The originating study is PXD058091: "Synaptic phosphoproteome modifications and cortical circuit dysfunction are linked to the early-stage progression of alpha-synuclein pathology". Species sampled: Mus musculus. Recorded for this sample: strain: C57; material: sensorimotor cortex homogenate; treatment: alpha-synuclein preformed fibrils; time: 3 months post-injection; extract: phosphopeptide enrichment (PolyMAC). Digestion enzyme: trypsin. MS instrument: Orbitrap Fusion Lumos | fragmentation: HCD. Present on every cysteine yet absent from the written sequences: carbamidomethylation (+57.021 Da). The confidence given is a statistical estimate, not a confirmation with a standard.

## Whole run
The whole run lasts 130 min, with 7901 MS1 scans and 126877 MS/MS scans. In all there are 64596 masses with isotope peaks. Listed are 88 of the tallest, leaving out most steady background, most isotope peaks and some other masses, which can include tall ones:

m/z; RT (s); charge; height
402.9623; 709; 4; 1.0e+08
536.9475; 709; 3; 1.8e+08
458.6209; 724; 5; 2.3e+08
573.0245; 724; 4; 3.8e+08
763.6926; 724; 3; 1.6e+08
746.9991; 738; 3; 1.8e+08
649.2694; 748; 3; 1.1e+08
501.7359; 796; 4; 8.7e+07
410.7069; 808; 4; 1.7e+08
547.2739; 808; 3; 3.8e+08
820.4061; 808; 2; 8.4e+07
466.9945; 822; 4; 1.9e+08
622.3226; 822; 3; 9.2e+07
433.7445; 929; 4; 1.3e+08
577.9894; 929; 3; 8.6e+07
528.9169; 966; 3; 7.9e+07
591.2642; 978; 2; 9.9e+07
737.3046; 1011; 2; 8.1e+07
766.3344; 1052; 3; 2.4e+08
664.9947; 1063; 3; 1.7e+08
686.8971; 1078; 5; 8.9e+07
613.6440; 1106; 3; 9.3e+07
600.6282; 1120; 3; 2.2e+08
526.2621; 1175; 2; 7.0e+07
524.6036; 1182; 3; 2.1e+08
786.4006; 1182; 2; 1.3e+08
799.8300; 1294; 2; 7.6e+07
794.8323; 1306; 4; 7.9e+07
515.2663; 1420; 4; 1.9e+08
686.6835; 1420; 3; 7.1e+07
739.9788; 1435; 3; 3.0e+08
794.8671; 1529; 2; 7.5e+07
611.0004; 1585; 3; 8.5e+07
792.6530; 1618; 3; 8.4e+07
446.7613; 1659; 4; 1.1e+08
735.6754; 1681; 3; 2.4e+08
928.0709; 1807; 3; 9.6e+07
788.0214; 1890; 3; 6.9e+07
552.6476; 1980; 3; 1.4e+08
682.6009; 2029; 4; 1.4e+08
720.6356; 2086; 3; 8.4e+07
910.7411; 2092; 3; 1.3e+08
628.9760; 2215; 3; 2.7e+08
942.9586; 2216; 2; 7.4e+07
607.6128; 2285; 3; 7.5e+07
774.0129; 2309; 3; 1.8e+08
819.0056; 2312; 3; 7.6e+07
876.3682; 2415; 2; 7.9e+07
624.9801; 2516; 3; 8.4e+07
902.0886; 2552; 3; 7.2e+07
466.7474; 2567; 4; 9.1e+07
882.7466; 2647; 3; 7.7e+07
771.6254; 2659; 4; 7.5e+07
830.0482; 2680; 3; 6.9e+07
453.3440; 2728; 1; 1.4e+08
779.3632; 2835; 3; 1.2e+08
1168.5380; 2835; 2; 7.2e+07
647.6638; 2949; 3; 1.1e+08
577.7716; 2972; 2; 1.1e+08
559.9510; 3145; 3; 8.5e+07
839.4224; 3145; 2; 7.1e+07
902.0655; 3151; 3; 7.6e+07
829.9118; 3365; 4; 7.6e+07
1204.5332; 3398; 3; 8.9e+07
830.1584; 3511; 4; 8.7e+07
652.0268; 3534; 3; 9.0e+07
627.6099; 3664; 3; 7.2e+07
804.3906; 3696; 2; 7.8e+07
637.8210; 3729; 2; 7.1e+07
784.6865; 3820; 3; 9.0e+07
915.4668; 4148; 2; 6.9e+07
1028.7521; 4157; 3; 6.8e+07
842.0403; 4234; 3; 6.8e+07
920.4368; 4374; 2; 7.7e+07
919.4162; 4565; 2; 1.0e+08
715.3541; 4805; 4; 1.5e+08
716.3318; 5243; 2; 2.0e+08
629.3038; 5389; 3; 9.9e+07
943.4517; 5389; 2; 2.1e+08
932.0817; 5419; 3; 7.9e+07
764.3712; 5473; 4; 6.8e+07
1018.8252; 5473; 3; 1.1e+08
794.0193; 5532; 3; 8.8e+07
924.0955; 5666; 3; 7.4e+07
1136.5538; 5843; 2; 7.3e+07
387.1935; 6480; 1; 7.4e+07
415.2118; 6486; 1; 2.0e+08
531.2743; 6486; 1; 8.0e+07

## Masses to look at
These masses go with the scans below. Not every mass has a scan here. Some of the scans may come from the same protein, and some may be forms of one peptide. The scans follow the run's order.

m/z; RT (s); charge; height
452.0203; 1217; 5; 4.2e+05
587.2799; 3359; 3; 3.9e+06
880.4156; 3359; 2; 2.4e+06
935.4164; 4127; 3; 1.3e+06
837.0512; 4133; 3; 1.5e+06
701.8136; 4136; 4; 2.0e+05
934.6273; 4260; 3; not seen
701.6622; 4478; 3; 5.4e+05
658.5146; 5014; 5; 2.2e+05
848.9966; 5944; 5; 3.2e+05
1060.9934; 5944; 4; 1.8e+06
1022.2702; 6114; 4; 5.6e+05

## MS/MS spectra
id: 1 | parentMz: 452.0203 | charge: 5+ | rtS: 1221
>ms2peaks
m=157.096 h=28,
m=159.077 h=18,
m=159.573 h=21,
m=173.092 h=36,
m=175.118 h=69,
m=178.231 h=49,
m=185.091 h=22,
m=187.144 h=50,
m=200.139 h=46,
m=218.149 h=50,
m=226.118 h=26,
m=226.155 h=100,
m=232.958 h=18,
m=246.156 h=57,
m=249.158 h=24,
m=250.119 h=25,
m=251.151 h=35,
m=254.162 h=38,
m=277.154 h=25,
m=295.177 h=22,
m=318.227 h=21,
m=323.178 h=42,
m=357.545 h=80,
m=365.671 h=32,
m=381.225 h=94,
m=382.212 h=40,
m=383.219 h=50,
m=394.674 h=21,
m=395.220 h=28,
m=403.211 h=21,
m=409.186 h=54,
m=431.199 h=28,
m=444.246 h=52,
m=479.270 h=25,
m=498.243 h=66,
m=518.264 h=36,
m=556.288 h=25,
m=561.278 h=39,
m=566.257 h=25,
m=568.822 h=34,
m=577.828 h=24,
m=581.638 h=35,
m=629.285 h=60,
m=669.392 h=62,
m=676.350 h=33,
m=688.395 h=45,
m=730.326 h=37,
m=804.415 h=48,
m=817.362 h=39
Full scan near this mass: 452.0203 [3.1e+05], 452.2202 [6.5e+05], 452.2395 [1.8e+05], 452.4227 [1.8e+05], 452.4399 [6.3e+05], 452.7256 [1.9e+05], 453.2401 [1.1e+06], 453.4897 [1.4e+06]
Peptide: RPS[Phospho]QRSKYLATASTMDHAR (weak, 45%); else RPSQRS[Phospho]KYLATASTMDHAR (very weak, 35%); else RPSQRSKYLAT[Phospho]ASTMDHAR (very weak, 10%); else RPSQRSKY[Phospho]LATASTMDHAR (very weak, 5%)
Ion assignments (best match):
- y1 +R, 175.118
- y2 +A, 246.156
- y3 +H, 383.219
- y4 +D, 498.243
- y5 +M, 629.285
- y6 +T, 730.326
- y6^2+, 365.671
- y7 +S, 817.362
- y7^2+, 409.186
- b2 +RP, 254.162
- b3-98, 323.178

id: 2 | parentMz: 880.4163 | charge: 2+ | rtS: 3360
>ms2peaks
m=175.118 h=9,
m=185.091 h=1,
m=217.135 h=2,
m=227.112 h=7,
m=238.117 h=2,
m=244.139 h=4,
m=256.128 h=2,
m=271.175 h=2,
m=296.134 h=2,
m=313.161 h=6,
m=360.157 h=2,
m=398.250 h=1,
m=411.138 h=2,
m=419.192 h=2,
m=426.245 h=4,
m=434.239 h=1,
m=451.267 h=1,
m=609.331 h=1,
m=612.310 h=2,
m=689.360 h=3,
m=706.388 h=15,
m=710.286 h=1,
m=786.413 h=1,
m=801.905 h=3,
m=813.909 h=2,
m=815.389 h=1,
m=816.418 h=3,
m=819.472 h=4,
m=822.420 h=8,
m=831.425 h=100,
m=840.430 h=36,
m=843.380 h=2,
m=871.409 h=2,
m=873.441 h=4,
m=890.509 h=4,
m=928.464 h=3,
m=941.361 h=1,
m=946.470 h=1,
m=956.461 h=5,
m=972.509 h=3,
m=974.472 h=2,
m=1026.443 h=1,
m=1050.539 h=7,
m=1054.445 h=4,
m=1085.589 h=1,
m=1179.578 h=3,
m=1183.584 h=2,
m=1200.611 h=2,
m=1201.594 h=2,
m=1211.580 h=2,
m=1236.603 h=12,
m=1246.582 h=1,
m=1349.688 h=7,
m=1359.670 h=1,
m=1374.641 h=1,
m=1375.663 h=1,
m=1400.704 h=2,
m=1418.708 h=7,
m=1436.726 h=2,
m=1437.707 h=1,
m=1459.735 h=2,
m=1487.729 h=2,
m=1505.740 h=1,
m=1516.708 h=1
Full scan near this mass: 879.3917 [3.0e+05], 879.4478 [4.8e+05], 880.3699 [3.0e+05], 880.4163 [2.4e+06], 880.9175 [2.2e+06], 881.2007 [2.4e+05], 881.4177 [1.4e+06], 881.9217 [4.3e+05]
Peptide: SRS[Phospho]IGECALPSAYIR (very strong, 98%)
Ion assignments:
- y1 +R, 175.118
- y3 +YI, 451.267
- y5 +SA, 609.331
- y6 +P, 706.388
- y7 +L, 819.472
- y8 +A, 890.509
- y9 +C, 1050.539
- y10 +E, 1179.578
- y11 +G, 1236.603
- y12 +I, 1349.688
- b2 +SR, 244.139
- b3 +S[Phospho], 411.138
- b6 +IGE, 710.286
- b8 +CA, 941.361
- b9 +L, 1054.445
- y2-17, 271.175
- y3-17, 434.239
- y6-17, 689.360
- y13-98, 1418.708
- b2-17, 227.112
- b3-98, 313.161
- b4-98, 426.245
- b6-98, 612.310
- b8-98, 843.380
- b9-98, 956.461
- b12-98, 1211.580
- b13-98, 1374.641
- b14-98, 1487.729
- a9, 1026.443
- prec-98^2+, 831.425
- prec-18^2+, 871.409
- int. PS, 185.091
- int. PSA-18, 238.117
- int. PSA, 256.128
- int. PSAY, 419.192

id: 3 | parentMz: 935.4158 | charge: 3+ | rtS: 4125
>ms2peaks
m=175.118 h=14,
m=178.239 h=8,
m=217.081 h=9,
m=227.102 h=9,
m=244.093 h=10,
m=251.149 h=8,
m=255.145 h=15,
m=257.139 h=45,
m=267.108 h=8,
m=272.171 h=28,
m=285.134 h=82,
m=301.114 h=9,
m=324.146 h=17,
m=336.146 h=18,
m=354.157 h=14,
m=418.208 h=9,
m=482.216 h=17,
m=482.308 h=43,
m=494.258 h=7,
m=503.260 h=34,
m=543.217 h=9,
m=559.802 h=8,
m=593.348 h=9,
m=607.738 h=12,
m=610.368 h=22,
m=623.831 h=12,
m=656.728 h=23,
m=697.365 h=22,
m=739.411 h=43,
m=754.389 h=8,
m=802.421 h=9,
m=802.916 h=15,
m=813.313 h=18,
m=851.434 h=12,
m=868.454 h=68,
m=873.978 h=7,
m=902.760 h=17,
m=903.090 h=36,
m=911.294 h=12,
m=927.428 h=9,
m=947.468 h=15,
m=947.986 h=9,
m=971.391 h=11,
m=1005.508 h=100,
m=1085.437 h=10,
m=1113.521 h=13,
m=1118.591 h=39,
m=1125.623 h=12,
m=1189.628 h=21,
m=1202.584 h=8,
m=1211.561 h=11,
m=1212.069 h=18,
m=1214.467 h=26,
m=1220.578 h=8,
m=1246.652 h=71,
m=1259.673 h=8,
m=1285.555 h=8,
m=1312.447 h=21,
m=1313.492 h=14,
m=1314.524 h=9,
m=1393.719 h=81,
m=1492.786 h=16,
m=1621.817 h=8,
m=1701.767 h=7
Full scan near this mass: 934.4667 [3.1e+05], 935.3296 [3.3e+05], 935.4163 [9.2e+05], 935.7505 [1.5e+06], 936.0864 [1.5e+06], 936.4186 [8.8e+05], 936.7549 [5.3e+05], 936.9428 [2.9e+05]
Peptide: HFS[Phospho]QSEDTGNEVFGALHEEQPLPR (weak, 55%); else HFSQS[Phospho]EDTGNEVFGALHEEQPLPR (weak, 45%)
Ion assignments (best match):
- y1 +R, 175.118
- y2 +P, 272.171
- y4 +PL, 482.308
- y5 +Q, 610.368
- y6 +E, 739.411
- y7 +E, 868.454
- y8 +H, 1005.508
- y8^2+, 503.260
- y9 +L, 1118.591
- y9^2+, 559.802
- y10 +A, 1189.628
- y11 +G, 1246.652
- y11^2+, 623.831
- y12 +F, 1393.719
- y12^2+, 697.365
- y13 +V, 1492.786
- y14 +E, 1621.817
- y17^2+ +TGN, 947.468
- b2 +HF, 285.134
- b7, 911.294
- b11, 1312.447
- b11^2+, 656.728
- y2-17, 255.145
- y5-17, 593.348
- y7-17, 851.434
- y8-18^2+, 494.258
- y14-18^2+, 802.421
- y14-17^2+, 802.916
- y22-98^2+, 1211.561
- b3-98, 354.157
- b4-98, 482.216
- b7-98, 813.313
- b9-98, 971.391
- b10-98, 1085.437
- b10-98^2+, 543.217
- b11-98, 1214.467
- b11-98^2+, 607.738
- b16-98, 1701.767
- a2, 257.139
- prec-98^3+, 902.760
- int. SE, 217.081
- int. NE, 244.093
- int. LH, 251.149
- int. HE, 267.108
- int. GNE, 301.114
- prec-98^3+ isotope, 903.090
- y22-98^2+ isotope, 1212.069

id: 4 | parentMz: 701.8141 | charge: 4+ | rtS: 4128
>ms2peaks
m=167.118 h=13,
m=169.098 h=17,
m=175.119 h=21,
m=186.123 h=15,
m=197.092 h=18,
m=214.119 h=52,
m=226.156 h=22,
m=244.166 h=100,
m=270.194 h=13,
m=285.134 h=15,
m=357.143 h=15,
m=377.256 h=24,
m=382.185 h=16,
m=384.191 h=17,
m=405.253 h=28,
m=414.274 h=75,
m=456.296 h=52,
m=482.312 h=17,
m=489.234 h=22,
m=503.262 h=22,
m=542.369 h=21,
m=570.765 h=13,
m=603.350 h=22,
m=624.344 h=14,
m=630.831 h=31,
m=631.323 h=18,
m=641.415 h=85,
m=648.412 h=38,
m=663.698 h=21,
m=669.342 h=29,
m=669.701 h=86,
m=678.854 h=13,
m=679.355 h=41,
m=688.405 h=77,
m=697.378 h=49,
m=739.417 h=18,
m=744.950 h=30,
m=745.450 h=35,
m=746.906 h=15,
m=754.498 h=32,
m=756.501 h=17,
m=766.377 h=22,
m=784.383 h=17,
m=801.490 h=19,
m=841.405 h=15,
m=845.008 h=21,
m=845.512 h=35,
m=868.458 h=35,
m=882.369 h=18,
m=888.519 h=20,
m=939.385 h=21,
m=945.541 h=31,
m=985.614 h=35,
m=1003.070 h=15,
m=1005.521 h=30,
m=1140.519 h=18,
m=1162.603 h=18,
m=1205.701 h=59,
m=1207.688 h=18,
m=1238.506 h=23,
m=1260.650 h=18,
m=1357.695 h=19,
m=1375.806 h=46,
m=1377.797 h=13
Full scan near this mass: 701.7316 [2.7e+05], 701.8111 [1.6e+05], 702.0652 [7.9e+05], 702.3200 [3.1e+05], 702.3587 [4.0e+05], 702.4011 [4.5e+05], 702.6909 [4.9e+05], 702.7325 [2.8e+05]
Peptide: HFS[Phospho]QSEDTGNEVFGALHEEQPLPR (weak, 45%); else HFSQS[Phospho]EDTGNEVFGALHEEQPLPR (very weak, 35%); else HFSQSEDT[Phospho]GNEVFGALHEEQPLPR (very weak, 10%)
Ion assignments (best match):
- y1 +R, 175.119
- y4 +PLP, 482.312
- y6 +EQ, 739.417
- y7 +E, 868.458
- y8 +H, 1005.521
- y8^2+, 503.262
- y12^2+, 697.378
- y13^2+ +V, 746.906
- b2 +HF, 285.134

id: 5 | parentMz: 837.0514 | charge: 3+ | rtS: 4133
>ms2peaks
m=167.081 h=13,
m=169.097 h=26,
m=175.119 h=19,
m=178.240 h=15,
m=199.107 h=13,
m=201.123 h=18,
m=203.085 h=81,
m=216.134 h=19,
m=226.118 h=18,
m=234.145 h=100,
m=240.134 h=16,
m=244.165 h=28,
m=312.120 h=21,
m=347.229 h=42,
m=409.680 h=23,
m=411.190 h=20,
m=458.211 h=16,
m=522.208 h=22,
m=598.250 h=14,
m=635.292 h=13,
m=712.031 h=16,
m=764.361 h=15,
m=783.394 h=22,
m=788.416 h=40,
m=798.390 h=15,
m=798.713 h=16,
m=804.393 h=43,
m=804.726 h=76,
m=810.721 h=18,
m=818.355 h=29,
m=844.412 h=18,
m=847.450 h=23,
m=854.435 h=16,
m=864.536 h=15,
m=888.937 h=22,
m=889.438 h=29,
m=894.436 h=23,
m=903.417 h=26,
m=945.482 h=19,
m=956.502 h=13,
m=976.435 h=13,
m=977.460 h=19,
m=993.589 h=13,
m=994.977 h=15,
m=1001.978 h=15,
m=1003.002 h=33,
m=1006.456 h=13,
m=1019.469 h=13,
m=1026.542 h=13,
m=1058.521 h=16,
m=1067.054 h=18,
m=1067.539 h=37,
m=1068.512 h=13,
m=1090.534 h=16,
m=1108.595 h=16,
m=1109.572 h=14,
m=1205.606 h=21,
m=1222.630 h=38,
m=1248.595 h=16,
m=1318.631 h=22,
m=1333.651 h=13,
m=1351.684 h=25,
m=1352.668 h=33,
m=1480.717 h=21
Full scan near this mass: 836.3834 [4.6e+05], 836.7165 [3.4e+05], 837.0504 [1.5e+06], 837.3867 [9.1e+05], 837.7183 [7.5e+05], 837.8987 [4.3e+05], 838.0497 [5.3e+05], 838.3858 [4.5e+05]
Peptide: M[Oxidation]MKDIS[Phospho]NLEENDETRFILSK (weak, 60%); else MM[Oxidation]KDIS[Phospho]NLEENDETRFILSK (weak, 40%)
Ion assignments (best match):
- y2 +SK, 234.145
- y3 +L, 347.229
- y7, 864.536
- y8 +E, 993.589
- y9 +D, 1108.595
- y10 +N, 1222.630
- y11 +E, 1351.684
- y12 +E, 1480.717
- y14^2+ +NL, 854.435
- b4, 522.208
- b5 +I, 635.292
- y2-18, 216.134
- y10-17, 1205.606
- y11-18, 1333.651
- y13-18^2+, 788.416
- y15-98^2+, 888.937
- y16-98^2+, 945.482
- y17-98^2+, 1003.002
- y18-98^2+, 1067.054
- b7-98, 818.355
- b7-98^2+, 409.680
- b16-98^2+, 976.435
- prec-98^3+, 804.393
- int. LS, 201.123
- prec-98^3+ isotope, 804.726
- y15-98^2+ isotope, 889.438

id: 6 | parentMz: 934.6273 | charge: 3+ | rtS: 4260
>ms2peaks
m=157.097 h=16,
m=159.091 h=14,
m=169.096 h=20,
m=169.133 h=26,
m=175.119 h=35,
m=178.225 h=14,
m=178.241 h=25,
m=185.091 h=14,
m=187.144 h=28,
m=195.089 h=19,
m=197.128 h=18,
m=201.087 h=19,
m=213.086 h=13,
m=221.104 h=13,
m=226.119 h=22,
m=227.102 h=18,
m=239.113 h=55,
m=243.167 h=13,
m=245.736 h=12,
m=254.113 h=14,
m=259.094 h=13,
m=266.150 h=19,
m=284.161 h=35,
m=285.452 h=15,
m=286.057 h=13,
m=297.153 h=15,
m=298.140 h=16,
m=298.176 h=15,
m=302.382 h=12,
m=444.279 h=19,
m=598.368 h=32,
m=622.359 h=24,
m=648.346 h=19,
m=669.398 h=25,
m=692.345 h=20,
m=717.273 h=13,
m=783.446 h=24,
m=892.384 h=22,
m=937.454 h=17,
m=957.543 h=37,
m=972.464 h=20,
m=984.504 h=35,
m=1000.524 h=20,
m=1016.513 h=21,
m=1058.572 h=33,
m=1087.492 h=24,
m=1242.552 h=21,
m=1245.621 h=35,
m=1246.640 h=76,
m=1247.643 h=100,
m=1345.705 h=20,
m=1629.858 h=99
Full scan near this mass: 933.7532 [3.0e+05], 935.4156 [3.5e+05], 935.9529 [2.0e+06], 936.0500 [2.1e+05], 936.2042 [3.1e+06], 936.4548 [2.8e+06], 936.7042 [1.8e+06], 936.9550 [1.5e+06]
Peptide: unknown

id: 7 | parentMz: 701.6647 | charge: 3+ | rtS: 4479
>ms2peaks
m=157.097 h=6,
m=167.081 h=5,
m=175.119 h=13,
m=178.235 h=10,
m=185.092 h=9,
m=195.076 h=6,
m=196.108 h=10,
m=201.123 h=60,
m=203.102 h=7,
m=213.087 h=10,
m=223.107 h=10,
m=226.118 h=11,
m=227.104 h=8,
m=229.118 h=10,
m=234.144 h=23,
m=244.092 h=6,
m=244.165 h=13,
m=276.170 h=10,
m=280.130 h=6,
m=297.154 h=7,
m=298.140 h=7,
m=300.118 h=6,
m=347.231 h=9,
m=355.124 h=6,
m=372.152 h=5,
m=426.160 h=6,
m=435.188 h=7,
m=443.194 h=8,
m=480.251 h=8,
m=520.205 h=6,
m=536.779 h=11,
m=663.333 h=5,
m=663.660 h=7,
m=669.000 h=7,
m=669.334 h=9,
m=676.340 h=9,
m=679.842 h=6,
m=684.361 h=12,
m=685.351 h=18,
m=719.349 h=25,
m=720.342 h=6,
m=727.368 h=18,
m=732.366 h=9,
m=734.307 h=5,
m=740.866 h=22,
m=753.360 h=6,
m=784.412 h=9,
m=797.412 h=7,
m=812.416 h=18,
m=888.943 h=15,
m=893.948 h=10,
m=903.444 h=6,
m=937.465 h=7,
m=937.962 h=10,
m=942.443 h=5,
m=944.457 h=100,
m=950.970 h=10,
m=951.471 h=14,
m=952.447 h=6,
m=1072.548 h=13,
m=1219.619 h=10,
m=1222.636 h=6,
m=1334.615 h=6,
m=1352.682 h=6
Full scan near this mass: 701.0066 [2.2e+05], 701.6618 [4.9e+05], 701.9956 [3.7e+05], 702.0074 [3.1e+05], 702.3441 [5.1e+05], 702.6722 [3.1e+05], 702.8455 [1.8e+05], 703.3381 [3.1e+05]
Peptide: DIS[Phospho]NLEENDETRFILSK (strong, 90%)
Ion assignments:
- y2 +SK, 234.144
- y3 +L, 347.231
- y10, 1222.636
- y11^2+ +E, 676.340
- y12^2+ +E, 740.866
- y13^2+ +L, 797.412
- b2 +DI, 229.118
- y12-17^2+, 732.366
- y15-98^2+, 888.943
- b3-98, 298.140
- a2, 201.123
- prec-98^3+, 669.000
- prec-98^3+ isotope, 669.334
Likely interfering peptide: ETSYGLSFFKPQPGNFER, 3+, precursor 702.01. Ions: y1 175.119, y6 719.349, y8 944.457, y9 1072.548, y10 1219.619

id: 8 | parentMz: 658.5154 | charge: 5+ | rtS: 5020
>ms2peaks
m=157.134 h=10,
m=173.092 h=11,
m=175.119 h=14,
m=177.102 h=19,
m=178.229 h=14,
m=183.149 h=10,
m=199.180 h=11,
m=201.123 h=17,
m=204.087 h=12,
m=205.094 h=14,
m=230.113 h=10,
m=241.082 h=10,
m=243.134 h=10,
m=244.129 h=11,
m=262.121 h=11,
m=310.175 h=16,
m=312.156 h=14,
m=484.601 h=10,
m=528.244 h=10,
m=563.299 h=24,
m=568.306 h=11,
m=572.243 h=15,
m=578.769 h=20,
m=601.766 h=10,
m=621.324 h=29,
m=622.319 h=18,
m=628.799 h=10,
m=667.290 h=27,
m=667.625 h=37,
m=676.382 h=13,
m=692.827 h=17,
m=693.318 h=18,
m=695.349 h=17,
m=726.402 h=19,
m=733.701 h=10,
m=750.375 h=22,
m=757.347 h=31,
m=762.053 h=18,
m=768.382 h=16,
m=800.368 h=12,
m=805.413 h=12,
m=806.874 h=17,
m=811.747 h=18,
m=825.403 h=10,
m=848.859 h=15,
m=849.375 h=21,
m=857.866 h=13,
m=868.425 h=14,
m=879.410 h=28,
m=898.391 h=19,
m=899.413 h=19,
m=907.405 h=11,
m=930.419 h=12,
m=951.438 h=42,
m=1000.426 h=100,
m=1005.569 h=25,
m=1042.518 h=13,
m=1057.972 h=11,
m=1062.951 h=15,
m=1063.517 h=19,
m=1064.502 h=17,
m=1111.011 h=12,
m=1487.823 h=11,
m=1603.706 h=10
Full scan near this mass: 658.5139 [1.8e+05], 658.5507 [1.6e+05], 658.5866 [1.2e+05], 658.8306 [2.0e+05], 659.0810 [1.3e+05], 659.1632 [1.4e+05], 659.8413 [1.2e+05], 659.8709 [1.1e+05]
Peptide: VTQREHS[Phospho]NEHVTESVADLLALEEPVDYK (weak, 40%); else VTQREHSNEHVT[Phospho]ESVADLLALEEPVDYK (very weak, 30%); else VTQREHSNEHVTES[Phospho]VADLLALEEPVDYK (very weak, 15%)
Ion assignments (best match):
- y2 +YK, 310.175
- y5 +PVD, 621.324
- y6 +E, 750.375
- y7 +E, 879.410
- y9 +AL, 1063.517
- b2 +VT, 201.123
- b14^2+, 857.866
- b14^3+, 572.243
- b15^2+ +V, 907.405
- b17^2+ +AD, 1000.426
- b17^3+, 667.290
- b3-17, 312.156
- b14-18^2+, 848.859
- b15-18^2+, 898.391
- b17-98^2+, 951.438
- b17^3+ isotope, 667.625

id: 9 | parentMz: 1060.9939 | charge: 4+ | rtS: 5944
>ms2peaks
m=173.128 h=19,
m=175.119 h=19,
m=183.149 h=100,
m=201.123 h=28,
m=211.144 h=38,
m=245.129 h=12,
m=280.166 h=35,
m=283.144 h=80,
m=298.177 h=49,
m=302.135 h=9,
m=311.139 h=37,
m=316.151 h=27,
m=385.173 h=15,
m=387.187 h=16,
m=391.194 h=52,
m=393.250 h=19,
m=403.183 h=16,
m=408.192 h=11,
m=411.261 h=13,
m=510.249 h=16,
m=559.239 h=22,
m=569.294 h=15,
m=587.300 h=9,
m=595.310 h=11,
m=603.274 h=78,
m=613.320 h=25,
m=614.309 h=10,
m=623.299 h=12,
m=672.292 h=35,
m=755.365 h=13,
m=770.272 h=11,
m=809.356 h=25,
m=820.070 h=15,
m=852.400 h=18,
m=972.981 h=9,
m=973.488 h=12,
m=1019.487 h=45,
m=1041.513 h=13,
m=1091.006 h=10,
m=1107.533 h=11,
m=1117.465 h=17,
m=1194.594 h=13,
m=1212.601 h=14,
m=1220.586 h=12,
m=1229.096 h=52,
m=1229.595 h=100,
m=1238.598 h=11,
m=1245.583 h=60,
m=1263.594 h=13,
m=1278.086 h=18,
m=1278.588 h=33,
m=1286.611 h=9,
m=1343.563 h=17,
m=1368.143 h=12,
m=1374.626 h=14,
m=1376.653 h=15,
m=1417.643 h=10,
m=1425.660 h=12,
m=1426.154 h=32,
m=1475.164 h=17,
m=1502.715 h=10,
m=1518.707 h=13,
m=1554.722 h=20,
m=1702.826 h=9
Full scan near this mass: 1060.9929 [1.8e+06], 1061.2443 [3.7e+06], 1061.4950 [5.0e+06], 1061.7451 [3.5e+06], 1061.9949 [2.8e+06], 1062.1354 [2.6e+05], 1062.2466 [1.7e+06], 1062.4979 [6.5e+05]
Peptide: YFPISLSDLASVDYDPFMHLESLKEPEPLHS[Phospho]PDSER (very strong, 99%)
Ion assignments:
- y1 +R, 175.119
- y3 +SE, 391.194
- y5 +PD, 603.274
- y6 +S[Phospho], 770.272
- y9 +PLH, 1117.465
- y9^2+, 559.239
- y11 +PE, 1343.563
- y11^2+, 672.292
- y21^2+, 1278.086
- y21^3+, 852.400
- y33^3+, 1278.588
- b2 +YF, 311.139
- b3 +P, 408.192
- b11, 1194.594
- y7-98, 809.356
- y9-98, 1019.487
- y9-98^2+, 510.249
- y11-98, 1245.583
- y11-98^2+, 623.299
- y12-98, 1374.626
- y13-98, 1502.715
- y15-98, 1702.826
- y17-98^2+, 972.981
- y18-98^2+, 1041.513
- y21-98^2+, 1229.096
- y22-98^2+, 1286.611
- y23-98^2+, 1368.143
- y24-98^2+, 1425.660
- y26-98^2+, 1518.707
- b19-18^2+, 1091.006
- b24-17^2+, 1376.653
- a2, 283.144
- int. IS-28, 173.128
- int. PI-28, 183.149
- int. IS, 201.123
- int. PI, 211.144
- int. FP, 245.129
- int. PIS-18, 280.166
- int. PIS, 298.177
- int. SVD, 302.135
- int. LSD, 316.151
- int. SDLA, 387.187
- int. SLSD, 403.183
- int. PISL, 411.261
- int. PISLSD, 613.320
- y17-98^2+ isotope, 973.488
- y21-98^2+ isotope, 1229.595
- y24-98^2+ isotope, 1426.154

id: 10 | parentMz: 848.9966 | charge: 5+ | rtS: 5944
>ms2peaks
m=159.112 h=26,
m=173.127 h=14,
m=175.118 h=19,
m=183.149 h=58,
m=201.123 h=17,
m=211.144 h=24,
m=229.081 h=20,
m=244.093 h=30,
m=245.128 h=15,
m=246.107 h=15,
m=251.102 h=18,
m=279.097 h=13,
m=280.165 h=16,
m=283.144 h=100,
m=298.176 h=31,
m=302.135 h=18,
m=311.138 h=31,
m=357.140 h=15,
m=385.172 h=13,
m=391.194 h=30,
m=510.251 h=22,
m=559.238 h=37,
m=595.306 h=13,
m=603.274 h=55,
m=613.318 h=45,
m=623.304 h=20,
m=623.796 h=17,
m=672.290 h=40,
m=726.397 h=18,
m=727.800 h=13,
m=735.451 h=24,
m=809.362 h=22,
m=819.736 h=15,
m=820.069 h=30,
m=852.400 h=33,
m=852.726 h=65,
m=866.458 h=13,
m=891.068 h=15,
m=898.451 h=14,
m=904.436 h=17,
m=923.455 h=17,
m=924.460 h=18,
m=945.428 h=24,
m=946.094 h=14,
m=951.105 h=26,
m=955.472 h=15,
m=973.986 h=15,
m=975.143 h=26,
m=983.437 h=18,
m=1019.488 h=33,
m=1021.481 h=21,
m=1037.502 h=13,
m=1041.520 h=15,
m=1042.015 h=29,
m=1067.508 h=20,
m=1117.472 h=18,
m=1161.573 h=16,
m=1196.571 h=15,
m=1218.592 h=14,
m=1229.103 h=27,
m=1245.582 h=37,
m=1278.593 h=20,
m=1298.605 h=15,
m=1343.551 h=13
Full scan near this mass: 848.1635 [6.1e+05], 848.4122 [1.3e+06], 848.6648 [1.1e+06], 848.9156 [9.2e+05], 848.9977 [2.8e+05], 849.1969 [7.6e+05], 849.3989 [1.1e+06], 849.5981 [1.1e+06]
The same neutral mass as scan 9, in a different charge state and at about the same time. The peaks in common include scan 9's y3, y5, y9, y9^2+, y11, y11^2+, y21^3+ and y33^3+.
Peptide: YFPISLSDLASVDYDPFMHLESLKEPEPLHS[Phospho]PDSER (strong, 90%)
Ion assignments:
- y1 +R, 175.118
- y3 +SE, 391.194
- y5 +PD, 603.274
- y5^2+, 302.135
- y9, 1117.472
- y9^2+, 559.238
- y11 +PE, 1343.551
- y11^2+, 672.290
- y21^3+, 852.400
- y24^3+ +DYD, 983.437
- y33^3+, 1278.593
- b2 +YF, 311.138
- b8, 923.455
- y7-98, 809.362
- y9-98, 1019.488
- y9-98^2+, 510.251
- y11-98, 1245.582
- y11-98^2+, 623.304
- y12-18^2+, 727.800
- y18-98^2+, 1041.520
- y21-98^2+, 1229.103
- a2, 283.144
- int. IS-28, 173.127
- int. PI-28, 183.149
- int. IS, 201.123
- int. PI, 211.144
- int. FP, 245.128
- int. DY-28, 251.102
- int. DY, 279.097
- int. PIS-18, 280.165
- int. PIS, 298.176
- int. PISLSD, 613.318
- b8 isotope, 924.460
- y18-98^2+ isotope, 1042.015

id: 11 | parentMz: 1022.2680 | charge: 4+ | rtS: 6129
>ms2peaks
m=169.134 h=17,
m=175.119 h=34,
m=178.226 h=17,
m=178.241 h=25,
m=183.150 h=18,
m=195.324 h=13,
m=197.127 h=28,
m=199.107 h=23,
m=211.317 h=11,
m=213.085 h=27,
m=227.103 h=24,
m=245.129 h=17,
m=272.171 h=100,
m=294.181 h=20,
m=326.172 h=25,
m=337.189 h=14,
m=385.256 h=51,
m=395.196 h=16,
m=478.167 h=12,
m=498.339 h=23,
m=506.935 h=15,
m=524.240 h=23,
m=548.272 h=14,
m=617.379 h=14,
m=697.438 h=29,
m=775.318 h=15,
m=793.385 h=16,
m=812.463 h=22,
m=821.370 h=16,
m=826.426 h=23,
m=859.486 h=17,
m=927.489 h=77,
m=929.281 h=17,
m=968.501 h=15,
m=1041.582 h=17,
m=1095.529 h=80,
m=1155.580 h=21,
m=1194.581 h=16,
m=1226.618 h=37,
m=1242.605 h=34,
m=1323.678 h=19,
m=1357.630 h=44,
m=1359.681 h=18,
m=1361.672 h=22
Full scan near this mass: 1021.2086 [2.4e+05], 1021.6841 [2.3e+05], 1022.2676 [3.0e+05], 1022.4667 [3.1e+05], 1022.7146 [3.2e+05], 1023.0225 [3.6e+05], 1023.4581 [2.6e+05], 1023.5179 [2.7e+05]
Peptide: S[Phospho]APVLIHTSKPFLPDIVLTPLSDELS[Phospho]DIDDAQILPR (very weak, 20%); else S[Phospho]APVLIHTSKPFLPDIVLT[Phospho]PLSDELSDIDDAQILPR (very weak, 15%); else SAPVLIHTSKPFLPDIVLT[Phospho]PLSDELS[Phospho]DIDDAQILPR (very weak, 10%); else S[Phospho]APVLIHTS[Phospho]KPFLPDIVLTPLSDELSDIDDAQILPR (very weak, 10%)
Ion assignments (best match):
- y1 +R, 175.119
- y2 +P, 272.171
- y3 +L, 385.256
- y4 +I, 498.339
- y6 +AQ, 697.438
- y7 +D, 812.463
- y8 +D, 927.489
- b4-98, 337.189
- b11-17, 1194.581
- int. LPD, 326.172

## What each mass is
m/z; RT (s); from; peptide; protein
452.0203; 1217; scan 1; RPS[Phospho]QRSKYLATASTMDHAR (site uncertain); Mbp
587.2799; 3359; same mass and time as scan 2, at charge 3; SRS[Phospho]IGECALPSAYIR; Ralgapa1
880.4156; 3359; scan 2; SRS[Phospho]IGECALPSAYIR; Ralgapa1
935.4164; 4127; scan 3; HFS[Phospho]QSEDTGNEVFGALHEEQPLPR (site uncertain); Ralgapa1
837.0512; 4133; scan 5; M[Oxidation]MKDIS[Phospho]NLEENDETRFILSK (site uncertain); Slc6a17
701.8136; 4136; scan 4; HFS[Phospho]QSEDTGNEVFGALHEEQPLPR (site uncertain); Ralgapa1
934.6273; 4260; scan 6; not assigned; -
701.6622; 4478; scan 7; DIS[Phospho]NLEENDETRFILSK; Slc6a17
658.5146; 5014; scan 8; VTQREHS[Phospho]NEHVTESVADLLALEEPVDYK (site uncertain); Slc6a17
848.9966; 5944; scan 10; YFPISLSDLASVDYDPFMHLESLKEPEPLHS[Phospho]PDSER; Ralgapa1
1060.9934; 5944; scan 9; YFPISLSDLASVDYDPFMHLESLKEPEPLHS[Phospho]PDSER; Ralgapa1
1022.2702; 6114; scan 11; S[Phospho]APVLIHTSKPFLPDIVLTPLSDELS[Phospho]DIDDAQILPR (only a guess); Ralgapa1, if the peptide is right

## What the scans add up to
- Scans 2, 3, 4, 9 and 10: 3 peptides of Garnl1 protein (Ralgapa1, B7ZNA3). These scans cover residues 758-772, 817-840 and 1494-1529 of its 2082 residues. Scan 11 may belong here too.
- Scans 5, 7 and 8: 3 peptides of Sodium-dependent neutral amino acid transporter SLC6A17 (Slc6a17, Q8BJI1). These scans cover residues 7-34 and 660-679 of its 727 residues.